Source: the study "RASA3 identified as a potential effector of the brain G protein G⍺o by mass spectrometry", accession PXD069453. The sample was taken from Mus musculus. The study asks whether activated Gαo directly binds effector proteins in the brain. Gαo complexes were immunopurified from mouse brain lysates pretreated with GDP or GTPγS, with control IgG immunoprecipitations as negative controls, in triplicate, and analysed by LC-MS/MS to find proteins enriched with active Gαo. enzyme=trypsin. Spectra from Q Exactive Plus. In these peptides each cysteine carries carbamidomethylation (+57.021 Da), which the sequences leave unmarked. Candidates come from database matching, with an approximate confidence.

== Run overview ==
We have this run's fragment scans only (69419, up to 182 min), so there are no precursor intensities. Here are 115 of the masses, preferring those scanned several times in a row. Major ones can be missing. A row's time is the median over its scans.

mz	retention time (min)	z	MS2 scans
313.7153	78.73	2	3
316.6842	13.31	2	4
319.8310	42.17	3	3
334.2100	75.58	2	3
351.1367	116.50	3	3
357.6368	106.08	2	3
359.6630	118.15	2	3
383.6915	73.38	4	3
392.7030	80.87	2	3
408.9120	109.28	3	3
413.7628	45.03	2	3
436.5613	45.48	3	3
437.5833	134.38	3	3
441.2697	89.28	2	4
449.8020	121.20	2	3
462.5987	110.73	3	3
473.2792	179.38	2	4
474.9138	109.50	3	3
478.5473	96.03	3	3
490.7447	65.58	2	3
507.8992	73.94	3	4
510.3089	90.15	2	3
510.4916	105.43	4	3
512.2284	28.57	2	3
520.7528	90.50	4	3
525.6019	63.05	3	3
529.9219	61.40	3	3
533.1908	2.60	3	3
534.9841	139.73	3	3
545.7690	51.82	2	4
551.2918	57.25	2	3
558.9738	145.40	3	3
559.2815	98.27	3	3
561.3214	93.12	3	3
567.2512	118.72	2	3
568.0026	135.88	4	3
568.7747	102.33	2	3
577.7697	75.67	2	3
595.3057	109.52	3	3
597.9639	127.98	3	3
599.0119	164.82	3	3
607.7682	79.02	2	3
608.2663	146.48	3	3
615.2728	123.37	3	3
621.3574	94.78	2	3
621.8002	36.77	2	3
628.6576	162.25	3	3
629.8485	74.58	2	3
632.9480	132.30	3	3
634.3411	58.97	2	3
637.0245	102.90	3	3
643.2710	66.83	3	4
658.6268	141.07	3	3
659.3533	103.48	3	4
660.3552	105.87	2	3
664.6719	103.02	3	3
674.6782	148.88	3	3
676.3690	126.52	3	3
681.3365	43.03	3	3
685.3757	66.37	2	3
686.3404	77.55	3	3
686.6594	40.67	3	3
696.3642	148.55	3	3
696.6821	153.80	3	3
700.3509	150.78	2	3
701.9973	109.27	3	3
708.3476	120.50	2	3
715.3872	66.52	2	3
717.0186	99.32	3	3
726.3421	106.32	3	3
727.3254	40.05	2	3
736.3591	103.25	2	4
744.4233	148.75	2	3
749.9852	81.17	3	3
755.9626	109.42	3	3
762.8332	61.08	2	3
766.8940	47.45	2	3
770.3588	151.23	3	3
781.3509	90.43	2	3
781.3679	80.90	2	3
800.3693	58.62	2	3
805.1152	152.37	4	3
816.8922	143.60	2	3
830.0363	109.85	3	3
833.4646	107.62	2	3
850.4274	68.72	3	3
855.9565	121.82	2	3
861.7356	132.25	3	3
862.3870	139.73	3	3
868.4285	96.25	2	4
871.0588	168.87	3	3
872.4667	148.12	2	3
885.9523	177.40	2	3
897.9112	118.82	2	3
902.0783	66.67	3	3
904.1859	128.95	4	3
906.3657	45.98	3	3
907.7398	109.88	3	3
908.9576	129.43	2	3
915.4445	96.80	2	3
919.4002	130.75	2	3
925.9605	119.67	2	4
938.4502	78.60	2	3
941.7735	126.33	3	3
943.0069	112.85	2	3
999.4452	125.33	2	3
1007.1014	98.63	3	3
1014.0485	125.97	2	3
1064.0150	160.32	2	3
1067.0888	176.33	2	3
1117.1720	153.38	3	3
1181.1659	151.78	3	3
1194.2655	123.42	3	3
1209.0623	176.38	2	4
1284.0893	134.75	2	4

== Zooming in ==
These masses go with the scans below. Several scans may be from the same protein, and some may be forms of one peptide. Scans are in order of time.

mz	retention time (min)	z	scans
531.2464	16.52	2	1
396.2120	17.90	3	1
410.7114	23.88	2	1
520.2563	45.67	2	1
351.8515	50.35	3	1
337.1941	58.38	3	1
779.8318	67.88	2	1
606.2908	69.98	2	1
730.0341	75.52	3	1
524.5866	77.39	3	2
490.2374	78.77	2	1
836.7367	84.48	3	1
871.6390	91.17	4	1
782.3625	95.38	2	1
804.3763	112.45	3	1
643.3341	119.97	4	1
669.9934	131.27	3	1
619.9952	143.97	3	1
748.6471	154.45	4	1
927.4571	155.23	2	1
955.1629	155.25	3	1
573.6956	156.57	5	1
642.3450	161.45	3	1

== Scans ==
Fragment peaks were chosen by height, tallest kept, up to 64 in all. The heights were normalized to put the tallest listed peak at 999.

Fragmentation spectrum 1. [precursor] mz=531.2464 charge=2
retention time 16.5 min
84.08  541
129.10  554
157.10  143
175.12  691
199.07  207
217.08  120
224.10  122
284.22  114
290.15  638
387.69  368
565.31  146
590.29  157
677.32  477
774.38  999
Best candidate: ESAPSGKDDR
Confidence: secure, 99%
Peak labels: 84.08 is imm(K-NH3); 175.12 is y1; 199.07 is b2-H2O; 217.08 is b2; 290.15 is y2; 387.69 is y7 2+; 590.29 is y5; 677.32 is y6; 774.38 is y7

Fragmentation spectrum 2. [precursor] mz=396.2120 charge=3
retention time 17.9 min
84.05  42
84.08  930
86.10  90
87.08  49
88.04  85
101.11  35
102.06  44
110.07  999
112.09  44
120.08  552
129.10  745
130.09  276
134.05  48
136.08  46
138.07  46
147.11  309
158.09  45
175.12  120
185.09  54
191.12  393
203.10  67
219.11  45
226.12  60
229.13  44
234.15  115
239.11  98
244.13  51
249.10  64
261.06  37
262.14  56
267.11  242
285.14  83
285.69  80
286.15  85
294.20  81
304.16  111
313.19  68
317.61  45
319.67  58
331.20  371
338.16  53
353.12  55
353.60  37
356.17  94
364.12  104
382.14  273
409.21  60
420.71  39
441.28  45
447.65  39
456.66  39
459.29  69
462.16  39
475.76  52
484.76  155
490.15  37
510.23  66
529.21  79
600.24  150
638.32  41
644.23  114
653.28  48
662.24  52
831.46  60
Best candidate: AFHEDKKPSK
Confidence: secure, 99%
Peak labels: 84.05 is imm(E-H2O); 84.08 is imm(K-NH3); 88.04 is imm(D); 101.11 is imm(K); 102.06 is imm(E); 110.07 is imm(H); 120.08 is imm(F); 129.10 is y1-H2O; 130.09 is y1-NH3; 147.11 is y1; 185.09 is PS internal; 191.12 is a2; 219.11 is b2; 234.15 is y2; 239.11 is HE-CO internal; 244.13 is DK internal; 249.10 is HE-H2O internal; 267.11 is HE internal; 285.14 is FH internal; 285.69 is y5-NH3 2+; 294.20 is y5 2+; 313.19 is y3-H2O; 331.20 is y3; 338.16 is b3-H2O; 356.17 is b3; 364.12 is HED-H2O internal; 382.14 is HED internal; 441.28 is y4-H2O; 459.29 is y4; 475.76 is y8-H2O 2+; 484.76 is y8 2+; 510.23 is HEDK internal; 529.21 is FHED internal; 600.24 is b5; 831.46 is y7

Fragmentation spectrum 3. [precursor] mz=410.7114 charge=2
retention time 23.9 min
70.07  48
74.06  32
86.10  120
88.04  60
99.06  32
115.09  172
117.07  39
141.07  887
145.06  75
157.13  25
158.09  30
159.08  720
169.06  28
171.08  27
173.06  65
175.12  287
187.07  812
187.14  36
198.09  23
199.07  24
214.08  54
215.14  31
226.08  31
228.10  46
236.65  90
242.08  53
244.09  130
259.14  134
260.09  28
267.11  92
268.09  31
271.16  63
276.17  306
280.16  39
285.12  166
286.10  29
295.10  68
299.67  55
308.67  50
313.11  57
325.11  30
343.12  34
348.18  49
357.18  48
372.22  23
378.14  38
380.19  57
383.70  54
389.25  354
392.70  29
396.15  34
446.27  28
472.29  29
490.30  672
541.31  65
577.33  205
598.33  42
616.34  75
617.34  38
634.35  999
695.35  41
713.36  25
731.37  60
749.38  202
Best candidate: no peptide assigned

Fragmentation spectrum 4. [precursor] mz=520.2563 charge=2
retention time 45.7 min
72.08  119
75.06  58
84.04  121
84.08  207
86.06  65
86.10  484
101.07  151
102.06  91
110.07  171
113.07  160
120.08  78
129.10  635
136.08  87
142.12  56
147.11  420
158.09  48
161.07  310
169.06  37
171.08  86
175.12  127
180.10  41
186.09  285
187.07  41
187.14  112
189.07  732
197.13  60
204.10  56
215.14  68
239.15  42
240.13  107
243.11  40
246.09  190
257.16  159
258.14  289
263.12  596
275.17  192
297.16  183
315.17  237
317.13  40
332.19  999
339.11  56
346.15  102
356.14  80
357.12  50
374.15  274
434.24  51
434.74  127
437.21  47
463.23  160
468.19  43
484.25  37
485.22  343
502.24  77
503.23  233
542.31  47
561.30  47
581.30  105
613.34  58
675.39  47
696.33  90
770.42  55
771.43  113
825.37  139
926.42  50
Best candidate: LTEDSGYVR
Confidence: secure, 99%
Peak labels: 72.08 is imm(V); 84.04 is imm(E-H2O); 86.10 is imm(L/I); 102.06 is imm(E); 136.08 is imm(Y); 158.09 is y1-NH3; 175.12 is y1; 187.14 is a2; 197.13 is b2-H2O; 215.14 is b2; 257.16 is y2-NH3; 581.30 is y5; 696.33 is y6; 825.37 is y7; 926.42 is y8

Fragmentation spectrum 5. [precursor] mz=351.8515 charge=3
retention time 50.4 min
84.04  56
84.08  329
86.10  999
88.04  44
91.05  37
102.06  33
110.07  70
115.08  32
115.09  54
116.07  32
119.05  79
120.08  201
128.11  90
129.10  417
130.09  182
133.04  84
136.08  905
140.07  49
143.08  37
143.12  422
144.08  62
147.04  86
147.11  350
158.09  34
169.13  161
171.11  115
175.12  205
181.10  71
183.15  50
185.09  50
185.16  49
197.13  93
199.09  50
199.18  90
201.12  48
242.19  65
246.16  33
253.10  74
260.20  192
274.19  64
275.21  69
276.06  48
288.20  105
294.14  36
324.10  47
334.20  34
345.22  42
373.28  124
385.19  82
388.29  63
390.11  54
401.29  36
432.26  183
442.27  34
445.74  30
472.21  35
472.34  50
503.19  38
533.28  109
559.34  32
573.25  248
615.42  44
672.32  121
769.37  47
Best candidate: YCDNLLKK
Confidence: secure, 99%
Peak labels: 84.08 is imm(K-NH3); 86.10 is imm(L/I); 88.04 is imm(D); 129.10 is y1-H2O; 130.09 is y1-NH3; 133.04 is imm(C(cam)); 136.08 is imm(Y); 147.11 is y1; 275.21 is y2; 324.10 is b2; 388.29 is y3; 390.11 is CDN internal; 445.74 is y7 2+; 503.19 is CDNL internal; 615.42 is y5

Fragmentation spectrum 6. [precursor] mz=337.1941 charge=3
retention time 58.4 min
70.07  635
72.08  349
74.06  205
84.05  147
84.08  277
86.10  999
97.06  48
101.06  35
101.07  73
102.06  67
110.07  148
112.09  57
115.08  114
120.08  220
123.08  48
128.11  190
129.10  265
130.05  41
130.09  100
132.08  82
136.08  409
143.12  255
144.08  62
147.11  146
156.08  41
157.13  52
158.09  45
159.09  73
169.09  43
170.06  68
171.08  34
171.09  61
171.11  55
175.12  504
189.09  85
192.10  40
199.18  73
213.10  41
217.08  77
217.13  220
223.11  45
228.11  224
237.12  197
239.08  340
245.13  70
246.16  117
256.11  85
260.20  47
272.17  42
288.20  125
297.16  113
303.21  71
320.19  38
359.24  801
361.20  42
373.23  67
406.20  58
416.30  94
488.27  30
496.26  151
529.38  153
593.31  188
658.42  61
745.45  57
Best candidate: TYSELLKR
Confidence: secure, 99%
Peak labels: 74.06 is a1; 84.05 is imm(E-H2O); 84.08 is imm(K-NH3); 86.10 is imm(L/I); 102.06 is imm(E); 112.09 is imm(R-NH3); 136.08 is imm(Y); 158.09 is y1-NH3; 175.12 is y1; 237.12 is a2; 303.21 is y2; 373.23 is y6 2+; 529.38 is y4; 658.42 is y5; 745.45 is y6

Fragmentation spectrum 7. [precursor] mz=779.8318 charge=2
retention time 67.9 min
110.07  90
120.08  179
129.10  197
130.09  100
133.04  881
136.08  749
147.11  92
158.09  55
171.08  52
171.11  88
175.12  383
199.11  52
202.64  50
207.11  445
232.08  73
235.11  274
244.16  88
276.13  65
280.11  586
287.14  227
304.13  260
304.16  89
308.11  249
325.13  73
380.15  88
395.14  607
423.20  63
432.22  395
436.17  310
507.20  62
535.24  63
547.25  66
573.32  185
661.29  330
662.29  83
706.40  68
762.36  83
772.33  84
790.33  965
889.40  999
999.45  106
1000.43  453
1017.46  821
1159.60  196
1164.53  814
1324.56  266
Best candidate: YACFQVENDQER
Confidence: secure, 99%
Peak labels: 120.08 is imm(F); 133.04 is imm(C(cam)); 136.08 is imm(Y); 158.09 is y1-NH3; 175.12 is y1; 207.11 is a2; 232.08 is AC internal; 235.11 is b2; 276.13 is FQ internal; 280.11 is CF-CO internal; 287.14 is y2-NH3; 304.16 is y2; 308.11 is CF internal; 395.14 is b3; 432.22 is y3; 436.17 is CFQ internal; 507.20 is ACFQ internal; 547.25 is y4; 661.29 is y5; 772.33 is y6-H2O; 790.33 is y6; 889.40 is y7; 999.45 is y8-H2O; 1000.43 is y8-NH3; 1017.46 is y8; 1164.53 is y9; 1324.56 is y10

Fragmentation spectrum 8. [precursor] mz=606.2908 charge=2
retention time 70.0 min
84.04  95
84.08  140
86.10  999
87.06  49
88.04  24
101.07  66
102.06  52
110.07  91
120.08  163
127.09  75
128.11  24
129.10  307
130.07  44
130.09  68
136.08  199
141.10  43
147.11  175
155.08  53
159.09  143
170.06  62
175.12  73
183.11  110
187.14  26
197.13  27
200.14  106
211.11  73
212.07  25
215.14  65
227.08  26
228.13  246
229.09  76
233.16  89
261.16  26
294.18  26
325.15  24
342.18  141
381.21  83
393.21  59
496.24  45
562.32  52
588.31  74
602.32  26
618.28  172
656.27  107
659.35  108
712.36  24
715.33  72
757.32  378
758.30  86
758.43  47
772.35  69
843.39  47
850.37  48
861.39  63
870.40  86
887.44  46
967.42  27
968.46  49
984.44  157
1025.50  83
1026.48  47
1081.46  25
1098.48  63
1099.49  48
Best candidate: INNITCDSFK
Confidence: secure, 99%
Peak labels: 84.08 is imm(K-NH3); 86.10 is imm(L/I); 87.06 is imm(N); 88.04 is imm(D); 120.08 is imm(F); 129.10 is y1-H2O; 130.09 is y1-NH3; 147.11 is y1; 187.14 is IT-CO internal; 197.13 is IT-H2O internal; 200.14 is a2; 211.11 is b2-NH3; 215.14 is IT internal; 228.13 is b2; 229.09 is NN internal; 294.18 is y2; 325.15 is b3-NH3; 342.18 is b3; 381.21 is y3; 496.24 is y4; 656.27 is y5; 757.32 is y6; 870.40 is y7; 967.42 is y8-NH3; 984.44 is y8; 1081.46 is y9-NH3; 1098.48 is y9

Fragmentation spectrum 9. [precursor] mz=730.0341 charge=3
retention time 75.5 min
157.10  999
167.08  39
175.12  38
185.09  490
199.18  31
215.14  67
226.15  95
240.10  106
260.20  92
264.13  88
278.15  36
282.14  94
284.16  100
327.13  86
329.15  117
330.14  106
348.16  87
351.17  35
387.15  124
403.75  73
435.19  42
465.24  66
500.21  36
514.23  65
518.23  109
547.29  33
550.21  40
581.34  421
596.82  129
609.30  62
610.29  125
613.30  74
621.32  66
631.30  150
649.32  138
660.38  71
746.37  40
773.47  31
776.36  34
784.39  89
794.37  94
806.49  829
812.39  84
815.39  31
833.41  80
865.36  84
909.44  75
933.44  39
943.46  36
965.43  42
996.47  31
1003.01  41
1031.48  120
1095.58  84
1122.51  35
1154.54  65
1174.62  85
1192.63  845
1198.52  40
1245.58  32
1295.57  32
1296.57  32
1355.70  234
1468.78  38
Best candidate: SPPSYSTLYPSSDPKPSHLK
Confidence: probable, 90%
Peak labels: 157.10 is a2; 167.08 is b2-H2O; 185.09 is b2; 215.14 is TL internal; 226.15 is PK internal; 260.20 is y2; 264.13 is b3-H2O; 282.14 is b3; 330.14 is PSY-H2O internal; 348.16 is PSY internal; 351.17 is b4-H2O; 387.15 is PSSD internal; 403.75 is y7 2+; 435.19 is PSYS internal; 465.24 is YSTL internal; 514.23 is b5-H2O; 547.29 is PKPSH internal; 581.34 is y5; 596.82 is y11 2+; 649.32 is PSYSTL internal; 660.38 is PKPSHL internal; 806.49 is y7; 815.39 is b8-H2O; 833.41 is b8; 996.47 is b9; 1095.58 is y10; 1174.62 is y11-H2O; 1192.63 is y11; 1355.70 is y12; 1468.78 is y13

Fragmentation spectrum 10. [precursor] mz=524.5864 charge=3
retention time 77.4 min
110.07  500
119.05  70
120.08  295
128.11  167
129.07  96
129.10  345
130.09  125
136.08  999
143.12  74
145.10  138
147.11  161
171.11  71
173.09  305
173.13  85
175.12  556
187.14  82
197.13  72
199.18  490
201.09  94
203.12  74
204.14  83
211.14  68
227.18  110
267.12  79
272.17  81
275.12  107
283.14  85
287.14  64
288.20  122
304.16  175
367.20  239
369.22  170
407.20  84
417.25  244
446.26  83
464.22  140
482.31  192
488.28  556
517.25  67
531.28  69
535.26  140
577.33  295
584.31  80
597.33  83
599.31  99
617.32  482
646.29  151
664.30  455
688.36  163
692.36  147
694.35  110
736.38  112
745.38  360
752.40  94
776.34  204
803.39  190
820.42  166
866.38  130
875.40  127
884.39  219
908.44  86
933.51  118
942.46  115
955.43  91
Best candidate: (+42.01)-IGGHGAEYGAEALER
Confidence: favoured, 75%
Peak labels: 110.07 is imm(H); 128.11 is a1; 129.07 is GA internal; 136.08 is imm(Y); 173.09 is AE-CO internal; 175.12 is y1; 201.09 is AE internal; 287.14 is y2-NH3; 304.16 is y2; 407.20 is b4; 417.25 is y3; 464.22 is b5; 488.28 is y4; 517.25 is b6-H2O; 535.26 is b6; 599.31 is y5-H2O; 617.32 is y5; 646.29 is b7-H2O; 664.30 is b7; 688.36 is y6; 745.38 is y7; 866.38 is b9-H2O; 884.39 is b9; 908.44 is y8; 955.43 is b10

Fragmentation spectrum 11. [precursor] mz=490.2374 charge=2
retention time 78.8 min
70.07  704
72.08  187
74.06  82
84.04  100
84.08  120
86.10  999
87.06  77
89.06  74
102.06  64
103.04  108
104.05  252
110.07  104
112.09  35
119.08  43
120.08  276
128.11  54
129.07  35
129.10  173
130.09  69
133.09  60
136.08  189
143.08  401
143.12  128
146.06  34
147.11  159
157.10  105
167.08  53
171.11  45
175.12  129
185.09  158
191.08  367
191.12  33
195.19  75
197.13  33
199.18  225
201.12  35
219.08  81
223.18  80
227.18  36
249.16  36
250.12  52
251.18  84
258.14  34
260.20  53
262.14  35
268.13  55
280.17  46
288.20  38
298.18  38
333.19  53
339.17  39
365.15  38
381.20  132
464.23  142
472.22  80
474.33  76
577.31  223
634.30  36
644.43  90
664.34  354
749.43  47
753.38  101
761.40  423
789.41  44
Best candidate: SMPSLMTGR
Confidence: secure, 99%
Peak labels: 70.07 is imm(P); 74.06 is imm(T); 86.10 is imm(L/I); 104.05 is imm(M); 112.09 is imm(R-NH3); 157.10 is PS-CO internal; 167.08 is PS-H2O internal; 175.12 is y1; 185.09 is PS internal; 191.08 is a2; 201.12 is SL internal; 219.08 is b2; 280.17 is PSL-H2O internal; 298.18 is PSL internal; 333.19 is y3; 381.20 is y7 2+; 464.23 is y4; 577.31 is y5; 664.34 is y6; 761.40 is y7

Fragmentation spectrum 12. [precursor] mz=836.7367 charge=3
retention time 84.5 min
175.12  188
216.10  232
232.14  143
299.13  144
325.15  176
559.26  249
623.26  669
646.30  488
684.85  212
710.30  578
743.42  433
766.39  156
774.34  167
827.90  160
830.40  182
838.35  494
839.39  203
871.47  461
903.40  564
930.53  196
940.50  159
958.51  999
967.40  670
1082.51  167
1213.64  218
Best candidate: TARPFGIQSPGTSQIEQSPM(+15.99)M(+15.99)GR
Confidence: probable, 90%
Peak labels: 175.12 is y1; 216.10 is QS internal; 232.14 is y2; 559.26 is y5-CH4SO; 623.26 is y5; 646.30 is y6-CH4SO; 710.30 is y6; 743.42 is b7; 838.35 is y7; 871.47 is b8; 903.40 is y8-CH4SO; 940.50 is b9-H2O; 958.51 is b9; 967.40 is y8; 1213.64 is b12

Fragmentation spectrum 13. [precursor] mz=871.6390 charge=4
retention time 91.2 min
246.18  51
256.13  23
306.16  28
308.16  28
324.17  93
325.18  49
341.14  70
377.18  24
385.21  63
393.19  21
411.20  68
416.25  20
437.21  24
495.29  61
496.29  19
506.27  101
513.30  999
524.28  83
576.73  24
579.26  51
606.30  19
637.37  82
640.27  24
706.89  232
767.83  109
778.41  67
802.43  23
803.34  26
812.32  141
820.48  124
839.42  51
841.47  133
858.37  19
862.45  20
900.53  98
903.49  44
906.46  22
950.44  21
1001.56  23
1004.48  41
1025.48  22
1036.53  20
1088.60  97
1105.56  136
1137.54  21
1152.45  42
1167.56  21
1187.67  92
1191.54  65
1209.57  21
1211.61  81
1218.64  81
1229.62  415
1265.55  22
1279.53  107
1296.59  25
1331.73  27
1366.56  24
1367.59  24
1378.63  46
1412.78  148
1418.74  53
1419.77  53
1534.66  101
Best candidate: AN(+0.98)GHSTDQPQDLLGNSLQAPASPSSSTSSHCSSR via the M+1 peak
Confidence: uncertain, 55%
Peak labels: 576.73 is b11 2+; 640.27 is y12 2+; 767.83 is y15 2+; 803.34 is y16 2+; 812.32 is b8; 858.37 is y17-H2O 2+; 1152.45 is b11; 1265.55 is b12; 1279.53 is y12; 1366.56 is y13; 1378.63 is b13; 1534.66 is y15

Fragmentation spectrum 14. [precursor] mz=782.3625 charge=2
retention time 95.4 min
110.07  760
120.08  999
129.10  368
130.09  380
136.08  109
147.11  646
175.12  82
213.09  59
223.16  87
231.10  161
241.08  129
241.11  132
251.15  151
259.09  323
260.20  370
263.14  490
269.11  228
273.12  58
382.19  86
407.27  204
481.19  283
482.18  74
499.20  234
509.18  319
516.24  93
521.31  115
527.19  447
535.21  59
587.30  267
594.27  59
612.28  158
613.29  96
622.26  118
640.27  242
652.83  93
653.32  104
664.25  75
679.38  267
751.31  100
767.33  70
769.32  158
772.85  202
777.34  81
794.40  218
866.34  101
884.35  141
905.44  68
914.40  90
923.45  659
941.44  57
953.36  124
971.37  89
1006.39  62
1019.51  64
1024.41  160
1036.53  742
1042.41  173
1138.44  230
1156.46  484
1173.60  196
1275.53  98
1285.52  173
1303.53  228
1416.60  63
Best candidate: no confident match

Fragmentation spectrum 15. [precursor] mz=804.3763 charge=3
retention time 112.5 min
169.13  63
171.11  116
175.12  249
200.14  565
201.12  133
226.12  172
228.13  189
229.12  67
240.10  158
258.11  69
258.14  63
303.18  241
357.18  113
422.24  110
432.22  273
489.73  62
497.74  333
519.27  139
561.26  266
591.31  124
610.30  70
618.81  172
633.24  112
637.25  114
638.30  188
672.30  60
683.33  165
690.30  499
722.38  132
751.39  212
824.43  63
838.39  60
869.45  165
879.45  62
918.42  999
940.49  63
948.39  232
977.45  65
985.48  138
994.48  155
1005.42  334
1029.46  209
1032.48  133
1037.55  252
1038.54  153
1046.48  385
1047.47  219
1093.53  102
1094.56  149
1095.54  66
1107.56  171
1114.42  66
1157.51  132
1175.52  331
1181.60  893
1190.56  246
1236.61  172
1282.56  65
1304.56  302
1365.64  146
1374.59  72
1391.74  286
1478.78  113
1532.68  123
Best candidate: GGDSCRPFAGPQSGPAFNSVFQK
Confidence: probable, 90%
Peak labels: 226.12 is AGP internal; 258.14 is y2-NH3; 422.24 is y3; 519.27 is y9 2+; 561.26 is CRPF internal; 591.31 is y11 2+; 633.24 is b6; 722.38 is y6; 869.45 is y7; 940.49 is y8; 948.39 is b9; 1005.42 is b10; 1037.55 is y9; 1094.56 is y10; 1181.60 is y11; 1374.59 is b14

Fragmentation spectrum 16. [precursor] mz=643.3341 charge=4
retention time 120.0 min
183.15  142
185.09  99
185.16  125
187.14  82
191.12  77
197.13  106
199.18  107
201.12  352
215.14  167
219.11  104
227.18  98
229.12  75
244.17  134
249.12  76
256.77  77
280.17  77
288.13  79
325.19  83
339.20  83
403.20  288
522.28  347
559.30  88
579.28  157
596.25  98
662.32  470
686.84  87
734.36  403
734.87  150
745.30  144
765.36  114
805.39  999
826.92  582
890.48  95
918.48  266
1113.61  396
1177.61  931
Best candidate: HRIDPDAIPSPIQVIEDDRNNR
Confidence: probable, 90%
Peak labels: 185.09 is PS internal; 201.12 is ID-CO internal; 229.12 is ID internal; 339.20 is PIQ internal; 403.20 is y3; 522.28 is b4; 559.30 is y4; 734.36 is b6; 734.87 is y12 2+; 805.39 is b7; 826.92 is y14 2+; 890.48 is a8; 918.48 is b8

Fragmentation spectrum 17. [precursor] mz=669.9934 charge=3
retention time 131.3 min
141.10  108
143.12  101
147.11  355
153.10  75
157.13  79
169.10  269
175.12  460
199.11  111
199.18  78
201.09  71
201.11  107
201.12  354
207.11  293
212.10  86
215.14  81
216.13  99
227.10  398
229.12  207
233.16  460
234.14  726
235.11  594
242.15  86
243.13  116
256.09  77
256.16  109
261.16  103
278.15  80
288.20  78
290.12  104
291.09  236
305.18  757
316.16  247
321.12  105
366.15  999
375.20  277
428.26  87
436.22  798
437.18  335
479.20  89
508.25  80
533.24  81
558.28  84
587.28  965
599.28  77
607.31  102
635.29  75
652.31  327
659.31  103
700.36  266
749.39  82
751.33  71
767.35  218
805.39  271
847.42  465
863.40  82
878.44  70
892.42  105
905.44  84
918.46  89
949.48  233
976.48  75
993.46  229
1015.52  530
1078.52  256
Best candidate: ANCGPPGLPEPAFLPDAER
Confidence: probable, 90%
Peak labels: 175.12 is y1; 316.16 is PAF internal; 375.20 is y3; 587.28 is y5; 700.36 is y6; 767.35 is b8; 847.42 is y7; 918.46 is y8; 1015.52 is y9

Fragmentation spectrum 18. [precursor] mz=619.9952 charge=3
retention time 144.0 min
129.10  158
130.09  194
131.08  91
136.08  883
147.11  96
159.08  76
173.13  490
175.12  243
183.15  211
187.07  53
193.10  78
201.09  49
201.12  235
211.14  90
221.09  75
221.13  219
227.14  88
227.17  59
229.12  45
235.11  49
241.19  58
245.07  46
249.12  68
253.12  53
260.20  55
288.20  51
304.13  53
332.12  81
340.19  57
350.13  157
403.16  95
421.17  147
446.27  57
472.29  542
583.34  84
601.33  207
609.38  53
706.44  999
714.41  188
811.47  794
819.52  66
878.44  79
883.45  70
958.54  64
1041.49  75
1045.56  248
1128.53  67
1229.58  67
Best candidate: SLAEANNLSFPLEPLSR
Confidence: secure, 99%
Peak labels: 173.13 is a2; 175.12 is y1; 201.12 is b2; 340.19 is PLE internal; 472.29 is y4; 601.33 is y5; 714.41 is y6; 811.47 is y7; 958.54 is y8; 1045.56 is y9

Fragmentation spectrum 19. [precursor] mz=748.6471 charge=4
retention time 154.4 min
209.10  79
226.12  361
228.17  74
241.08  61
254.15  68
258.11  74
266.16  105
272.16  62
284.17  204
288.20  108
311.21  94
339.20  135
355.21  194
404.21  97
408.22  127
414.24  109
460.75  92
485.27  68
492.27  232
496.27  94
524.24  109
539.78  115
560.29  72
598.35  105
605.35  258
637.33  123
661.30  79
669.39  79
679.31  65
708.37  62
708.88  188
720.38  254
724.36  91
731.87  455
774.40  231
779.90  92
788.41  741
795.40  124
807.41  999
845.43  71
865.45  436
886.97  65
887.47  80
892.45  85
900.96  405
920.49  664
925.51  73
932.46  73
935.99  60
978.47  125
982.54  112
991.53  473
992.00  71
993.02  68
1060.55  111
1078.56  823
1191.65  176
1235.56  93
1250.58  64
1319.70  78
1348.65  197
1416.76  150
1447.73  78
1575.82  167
Best candidate: KVADALANAAGHLDDLPGALSALSDLHAHK
Confidence: secure, 99%
Peak labels: 209.10 is HA internal; 226.12 is PGA internal; 228.17 is b2; 254.15 is ALS-H2O internal; 258.11 is ADA internal; 266.16 is y2-H2O; 272.16 is ALS internal; 284.17 is y2; 339.20 is LPGA internal; 355.21 is y3; 404.21 is y7 2+; 414.24 is b4; 460.75 is y8 2+; 485.27 is b5; 492.27 is y4; 496.27 is y9 2+; 539.78 is y10 2+; 560.29 is b12 2+; 598.35 is b6; 605.35 is y5; 669.39 is b7; 708.88 is y14 2+; 720.38 is y6; 731.87 is b15 2+; 779.90 is b16-NH3 2+; 788.41 is b16 2+; 807.41 is y7; 865.45 is b18 2+; 892.45 is b19-NH3 2+; 900.96 is b19 2+; 920.49 is y8; 925.51 is b10; 982.54 is b11; 991.53 is y9; 1060.55 is y10-H2O; 1078.56 is y10; 1191.65 is y11; 1319.70 is y13; 1416.76 is y14; 1575.82 is b16

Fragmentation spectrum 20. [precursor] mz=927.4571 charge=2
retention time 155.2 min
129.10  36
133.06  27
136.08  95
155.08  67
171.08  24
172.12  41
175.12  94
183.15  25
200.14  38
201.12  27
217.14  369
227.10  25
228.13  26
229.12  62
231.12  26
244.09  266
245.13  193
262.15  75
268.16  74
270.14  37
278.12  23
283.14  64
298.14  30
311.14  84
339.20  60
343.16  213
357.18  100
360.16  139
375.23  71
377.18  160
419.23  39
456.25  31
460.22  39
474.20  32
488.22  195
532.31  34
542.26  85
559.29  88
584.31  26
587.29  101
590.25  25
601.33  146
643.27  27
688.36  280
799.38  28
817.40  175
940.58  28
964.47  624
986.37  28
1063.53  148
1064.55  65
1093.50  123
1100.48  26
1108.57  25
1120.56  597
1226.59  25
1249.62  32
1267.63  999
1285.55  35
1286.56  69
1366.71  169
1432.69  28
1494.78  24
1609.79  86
Best candidate: MIDQVFGVFESPELSR
Confidence: secure, 99%
Peak labels: 175.12 is y1; 200.14 is QV-CO internal; 201.12 is LS internal; 217.14 is a2; 227.10 is PE internal; 228.13 is QV internal; 229.12 is ID internal; 244.09 is DQ internal; 245.13 is b2; 262.15 is y2; 343.16 is DQV internal; 357.18 is IDQ internal; 360.16 is b3; 375.23 is y3; 456.25 is IDQV internal; 460.22 is a4; 488.22 is b4; 559.29 is a5; 584.31 is y5-NH3; 587.29 is b5; 601.33 is y5; 688.36 is y6; 799.38 is y7-H2O; 817.40 is y7; 964.47 is y8; 1063.53 is y9; 1120.56 is y10; 1249.62 is y11-H2O; 1267.63 is y11; 1366.71 is y12; 1494.78 is y13; 1609.79 is y14

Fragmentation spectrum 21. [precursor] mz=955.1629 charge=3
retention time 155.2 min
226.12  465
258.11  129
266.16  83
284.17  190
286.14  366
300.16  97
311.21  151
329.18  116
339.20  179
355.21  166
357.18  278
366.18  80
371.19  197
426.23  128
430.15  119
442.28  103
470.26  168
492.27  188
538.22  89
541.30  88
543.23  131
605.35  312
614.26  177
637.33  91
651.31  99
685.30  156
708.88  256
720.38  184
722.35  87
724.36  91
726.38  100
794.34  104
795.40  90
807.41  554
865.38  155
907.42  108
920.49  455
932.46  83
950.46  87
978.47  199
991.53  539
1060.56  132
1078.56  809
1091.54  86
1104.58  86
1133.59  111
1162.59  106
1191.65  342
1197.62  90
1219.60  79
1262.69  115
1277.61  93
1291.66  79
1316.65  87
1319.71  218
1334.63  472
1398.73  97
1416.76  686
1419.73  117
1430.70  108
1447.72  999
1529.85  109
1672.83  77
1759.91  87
Compared with scan 19, the neutral mass is about 128.09 Da lighter. Shared peaks include scan 19's y7, y8, y9, y10, y11, y13, y14 and y14 2+. Moved by the same mass: that scan's b4 to 286.14 (b3 here), b5 to 357.18 (b4 here), b6 to 470.26 (b5 here), b7 to 541.30 (b6 here), b16 to 1447.72 (b15 here).
Best candidate: VADALANAAGHLDDLPGALSALSDLHAHK
Confidence: secure, 99%
Peak labels: 226.12 is PGA internal; 258.11 is ADA internal; 266.16 is y2-H2O; 284.17 is y2; 286.14 is b3; 300.16 is DAL internal; 329.18 is a4; 339.20 is LPGA internal; 355.21 is y3; 357.18 is b4; 366.18 is HLD internal; 371.19 is ADAL internal; 426.23 is PGALS internal; 470.26 is b5; 492.27 is y4; 541.30 is b6; 605.35 is y5; 637.33 is b7-H2O; 708.88 is y14 2+; 720.38 is y6; 724.36 is b15 2+; 726.38 is b8; 807.41 is y7; 920.49 is y8; 991.53 is y9; 1060.56 is y10-H2O; 1078.56 is y10; 1104.58 is b12; 1191.65 is y11; 1197.62 is y24 2+; 1219.60 is b13; 1262.69 is y12; 1319.71 is y13; 1334.63 is b14; 1416.76 is y14; 1430.70 is b15-NH3; 1447.72 is b15; 1529.85 is y15; 1672.83 is b18; 1759.91 is y17

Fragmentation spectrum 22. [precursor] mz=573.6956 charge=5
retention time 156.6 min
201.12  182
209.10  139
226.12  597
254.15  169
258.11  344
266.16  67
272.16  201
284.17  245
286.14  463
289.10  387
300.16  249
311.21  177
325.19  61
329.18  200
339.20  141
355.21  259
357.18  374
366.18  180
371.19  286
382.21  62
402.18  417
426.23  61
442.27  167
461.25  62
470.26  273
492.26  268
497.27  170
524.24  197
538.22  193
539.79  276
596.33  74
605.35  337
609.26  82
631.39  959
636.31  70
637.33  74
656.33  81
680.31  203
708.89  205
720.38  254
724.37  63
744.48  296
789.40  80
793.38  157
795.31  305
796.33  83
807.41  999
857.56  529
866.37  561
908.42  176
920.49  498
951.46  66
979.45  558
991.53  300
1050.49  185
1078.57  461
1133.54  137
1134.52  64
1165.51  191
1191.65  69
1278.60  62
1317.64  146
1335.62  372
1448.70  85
Best candidate: VADALAS(+27.99)AAGHLDDLPGALSALSDLHAHK
Confidence: probable, 85%
Peak labels: 226.12 is PGA internal; 254.15 is ALS-H2O internal; 258.11 is ADA internal; 266.16 is y2-H2O; 272.16 is ALS internal; 284.17 is y2; 286.14 is b3; 300.16 is DAL internal; 329.18 is a4; 339.20 is LPGA internal; 355.21 is y3; 357.18 is b4; 366.18 is HLD internal; 371.19 is ADAL internal; 426.23 is PGALS internal; 442.27 is a5; 470.26 is b5; 492.26 is y4; 539.79 is y10 2+; 596.33 is y11 2+; 605.35 is y5; 656.33 is b7; 708.89 is y14 2+; 720.38 is y6; 789.40 is y7-H2O; 807.41 is y7; 920.49 is y8; 991.53 is y9; 1078.57 is y10; 1191.65 is y11; 1335.62 is b14; 1448.70 is b15

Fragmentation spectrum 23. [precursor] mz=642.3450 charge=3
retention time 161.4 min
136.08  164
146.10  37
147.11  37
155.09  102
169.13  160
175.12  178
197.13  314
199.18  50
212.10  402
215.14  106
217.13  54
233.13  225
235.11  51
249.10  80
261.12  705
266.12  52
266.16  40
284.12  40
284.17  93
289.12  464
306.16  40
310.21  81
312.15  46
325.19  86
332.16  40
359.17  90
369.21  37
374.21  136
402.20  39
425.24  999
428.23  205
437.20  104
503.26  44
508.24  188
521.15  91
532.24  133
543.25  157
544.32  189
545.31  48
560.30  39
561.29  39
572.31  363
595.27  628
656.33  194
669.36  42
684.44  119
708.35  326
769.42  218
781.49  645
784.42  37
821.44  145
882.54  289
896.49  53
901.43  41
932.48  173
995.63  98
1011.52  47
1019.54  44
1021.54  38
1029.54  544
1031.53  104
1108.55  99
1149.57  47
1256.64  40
Best candidate: (+26.02)-LGLDFPNLPYLIDGSHK
Confidence: probable, 90%
Peak labels: 136.08 is imm(Y); 147.11 is y1; 169.13 is a2; 197.13 is b2; 266.16 is y2-H2O; 284.17 is y2; 310.21 is b3; 325.19 is PNL internal; 359.17 is FPN internal; 374.21 is LPY internal; 425.24 is b4; 428.23 is y4; 543.25 is y5; 572.31 is b5; 656.33 is y6; 669.36 is b6; 769.42 is y7; 896.49 is b8; 932.48 is y8; 1011.52 is y9-H2O; 1029.54 is y9

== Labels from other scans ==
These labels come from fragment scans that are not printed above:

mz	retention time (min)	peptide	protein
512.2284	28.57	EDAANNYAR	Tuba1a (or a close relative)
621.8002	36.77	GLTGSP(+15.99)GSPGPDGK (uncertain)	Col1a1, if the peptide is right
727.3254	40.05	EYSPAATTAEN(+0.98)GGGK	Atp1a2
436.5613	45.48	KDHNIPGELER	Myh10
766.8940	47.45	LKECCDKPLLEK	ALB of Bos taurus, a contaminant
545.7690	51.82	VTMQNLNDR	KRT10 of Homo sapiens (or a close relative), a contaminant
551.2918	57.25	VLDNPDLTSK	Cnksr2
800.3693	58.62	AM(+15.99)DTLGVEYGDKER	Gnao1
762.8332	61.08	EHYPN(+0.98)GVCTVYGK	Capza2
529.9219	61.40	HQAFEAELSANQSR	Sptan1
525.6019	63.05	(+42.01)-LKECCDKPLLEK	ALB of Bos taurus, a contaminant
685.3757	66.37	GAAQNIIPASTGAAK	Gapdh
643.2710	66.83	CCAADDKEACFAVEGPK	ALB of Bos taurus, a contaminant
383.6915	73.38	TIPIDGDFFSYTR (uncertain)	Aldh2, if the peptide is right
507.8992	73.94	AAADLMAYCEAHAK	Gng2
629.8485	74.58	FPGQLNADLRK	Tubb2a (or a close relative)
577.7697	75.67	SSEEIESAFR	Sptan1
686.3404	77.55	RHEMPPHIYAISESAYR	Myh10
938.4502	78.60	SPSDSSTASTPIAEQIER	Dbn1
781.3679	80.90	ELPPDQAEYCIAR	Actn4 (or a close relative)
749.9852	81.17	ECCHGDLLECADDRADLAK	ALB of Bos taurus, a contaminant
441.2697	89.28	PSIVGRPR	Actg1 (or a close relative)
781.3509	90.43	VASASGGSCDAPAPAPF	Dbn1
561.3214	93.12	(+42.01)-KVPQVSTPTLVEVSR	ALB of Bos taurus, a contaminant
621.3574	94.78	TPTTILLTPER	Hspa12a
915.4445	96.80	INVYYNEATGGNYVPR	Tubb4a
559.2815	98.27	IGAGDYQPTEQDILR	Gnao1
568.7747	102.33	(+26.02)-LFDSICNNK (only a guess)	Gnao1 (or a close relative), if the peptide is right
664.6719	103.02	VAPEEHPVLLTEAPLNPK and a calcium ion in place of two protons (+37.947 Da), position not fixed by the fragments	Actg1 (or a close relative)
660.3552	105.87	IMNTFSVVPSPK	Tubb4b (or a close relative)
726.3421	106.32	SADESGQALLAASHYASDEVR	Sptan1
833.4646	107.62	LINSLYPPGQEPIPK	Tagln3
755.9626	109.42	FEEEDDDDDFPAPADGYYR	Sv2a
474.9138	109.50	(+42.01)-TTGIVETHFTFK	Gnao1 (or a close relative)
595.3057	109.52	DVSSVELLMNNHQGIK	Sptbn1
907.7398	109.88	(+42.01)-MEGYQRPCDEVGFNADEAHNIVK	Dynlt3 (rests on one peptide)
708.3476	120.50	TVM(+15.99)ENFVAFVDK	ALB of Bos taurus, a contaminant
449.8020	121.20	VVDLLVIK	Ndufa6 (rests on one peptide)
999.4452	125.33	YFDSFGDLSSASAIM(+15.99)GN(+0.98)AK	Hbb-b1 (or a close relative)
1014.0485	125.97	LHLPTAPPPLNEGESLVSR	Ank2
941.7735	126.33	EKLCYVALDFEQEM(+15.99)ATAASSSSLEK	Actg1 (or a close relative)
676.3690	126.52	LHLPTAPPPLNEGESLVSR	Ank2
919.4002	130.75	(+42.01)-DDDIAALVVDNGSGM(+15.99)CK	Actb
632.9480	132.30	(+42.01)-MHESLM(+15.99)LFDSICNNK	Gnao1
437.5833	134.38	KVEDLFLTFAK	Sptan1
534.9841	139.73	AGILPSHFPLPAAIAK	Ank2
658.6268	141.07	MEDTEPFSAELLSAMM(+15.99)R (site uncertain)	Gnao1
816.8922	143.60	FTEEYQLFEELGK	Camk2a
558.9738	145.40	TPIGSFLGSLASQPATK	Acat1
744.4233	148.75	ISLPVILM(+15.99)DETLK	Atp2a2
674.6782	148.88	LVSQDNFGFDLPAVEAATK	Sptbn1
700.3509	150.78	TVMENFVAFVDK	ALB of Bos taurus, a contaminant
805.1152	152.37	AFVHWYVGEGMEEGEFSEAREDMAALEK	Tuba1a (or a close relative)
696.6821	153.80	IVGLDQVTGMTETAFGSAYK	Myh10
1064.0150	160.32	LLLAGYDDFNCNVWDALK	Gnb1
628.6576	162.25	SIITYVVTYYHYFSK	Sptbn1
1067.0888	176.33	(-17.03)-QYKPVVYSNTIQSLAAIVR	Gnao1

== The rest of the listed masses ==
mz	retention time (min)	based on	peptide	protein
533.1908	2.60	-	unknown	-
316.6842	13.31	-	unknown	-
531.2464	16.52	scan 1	ESAPSGKDDR	Akap5
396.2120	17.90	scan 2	AFHEDKKPSK	Pakap
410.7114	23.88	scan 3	unknown	-
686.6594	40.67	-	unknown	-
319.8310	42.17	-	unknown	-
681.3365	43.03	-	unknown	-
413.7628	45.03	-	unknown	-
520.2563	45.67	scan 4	LTEDSGYVR	Akap5
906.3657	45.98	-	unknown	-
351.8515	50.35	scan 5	YCDNLLKK	Cul2
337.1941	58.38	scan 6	TYSELLKR	Tpgs1
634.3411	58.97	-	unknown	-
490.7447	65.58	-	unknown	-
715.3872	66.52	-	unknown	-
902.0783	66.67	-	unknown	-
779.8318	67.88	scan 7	YACFQVENDQER	Sec24c
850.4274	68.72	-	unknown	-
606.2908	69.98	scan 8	INNITCDSFK	Phyhipl
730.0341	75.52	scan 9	SPPSYSTLYPSSDPKPSHLK	Synpo
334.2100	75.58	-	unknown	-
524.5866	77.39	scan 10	(+42.01)-IGGHGAEYGAEALER (uncertain)	Hba (or a close relative), if the peptide is right
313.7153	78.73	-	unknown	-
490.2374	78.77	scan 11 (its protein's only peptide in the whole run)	SMPSLMTGR	Rims2 (rests on one peptide)
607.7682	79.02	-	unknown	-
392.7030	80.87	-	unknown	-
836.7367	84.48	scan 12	TARPFGIQSPGTSQIEQSPM(+15.99)M(+15.99)GR	Synpo
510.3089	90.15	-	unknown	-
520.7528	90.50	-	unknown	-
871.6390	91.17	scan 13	AN(+0.98)GHSTDQPQDLLGNSLQAPASPSSSTSSHCSSR via the M+1 peak (uncertain)	Pakap, if the peptide is right
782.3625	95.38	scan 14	unknown	-
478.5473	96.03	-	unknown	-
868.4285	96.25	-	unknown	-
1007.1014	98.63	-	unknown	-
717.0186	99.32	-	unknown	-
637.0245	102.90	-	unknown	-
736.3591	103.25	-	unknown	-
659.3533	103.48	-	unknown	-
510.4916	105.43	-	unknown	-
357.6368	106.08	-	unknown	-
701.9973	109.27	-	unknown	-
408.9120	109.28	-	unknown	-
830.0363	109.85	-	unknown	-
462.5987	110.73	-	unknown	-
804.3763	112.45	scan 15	GGDSCRPFAGPQSGPAFNSVFQK	Vps8
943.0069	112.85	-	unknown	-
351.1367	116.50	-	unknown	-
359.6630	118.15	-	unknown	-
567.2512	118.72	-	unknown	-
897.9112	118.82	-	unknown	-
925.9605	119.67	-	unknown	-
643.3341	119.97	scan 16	HRIDPDAIPSPIQVIEDDRNNR	Sec24c
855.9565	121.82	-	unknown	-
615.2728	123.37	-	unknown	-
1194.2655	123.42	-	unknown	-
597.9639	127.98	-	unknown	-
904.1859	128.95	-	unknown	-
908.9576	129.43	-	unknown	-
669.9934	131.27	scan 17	ANCGPPGLPEPAFLPDAER	Cep170b
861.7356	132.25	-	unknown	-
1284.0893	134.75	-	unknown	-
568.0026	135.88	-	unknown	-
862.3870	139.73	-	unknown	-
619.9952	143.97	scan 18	SLAEANNLSFPLEPLSR	Ccny
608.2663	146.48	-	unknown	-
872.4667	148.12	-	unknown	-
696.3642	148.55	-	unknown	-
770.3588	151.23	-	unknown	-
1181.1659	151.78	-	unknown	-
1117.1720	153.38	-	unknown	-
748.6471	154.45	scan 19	KVADALANAAGHLDDLPGALSALSDLHAHK	a variant or close relative of Hba
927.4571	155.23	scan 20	MIDQVFGVFESPELSR	Cep170b
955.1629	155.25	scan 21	VADALANAAGHLDDLPGALSALSDLHAHK	a variant or close relative of Hba
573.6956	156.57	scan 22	VADALAS(+27.99)AAGHLDDLPGALSALSDLHAHK	Hba (or a close relative)
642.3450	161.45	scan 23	(+26.02)-LGLDFPNLPYLIDGSHK	Gstm1 (or a close relative)
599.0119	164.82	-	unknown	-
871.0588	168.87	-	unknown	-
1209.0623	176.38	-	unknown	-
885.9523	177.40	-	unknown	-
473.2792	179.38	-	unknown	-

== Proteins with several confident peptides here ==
- Scans 1 and 4: 2 peptides of A-kinase anchor protein 5 (Akap5, D3YVF0). These scans cover residues 138-146 and 280-289 of its 745 residues.
- Scans 7 and 16: 2 peptides of MKIAA0079 protein (Sec24c, Q80U83). These scans cover residues 253-274 and 657-668 of its 1028 residues.
- Scans 9 and 12: 2 peptides of Synaptopodin (Synpo, Q8CC35). These scans cover residues 471-493 and 567-586 of its 929 residues.
- Scans 17 and 20: 2 peptides of Centrosomal protein of 170 kDa protein B (Cep170b, Q80U49). These scans cover residues 585-600 and 1553-1571 of its 1574 residues.
- Scans 19, 21 and 22: 3 peptides of Hemoglobin subunit alpha (Hba, P01942) or of its close relatives. Scan 10 may belong here too.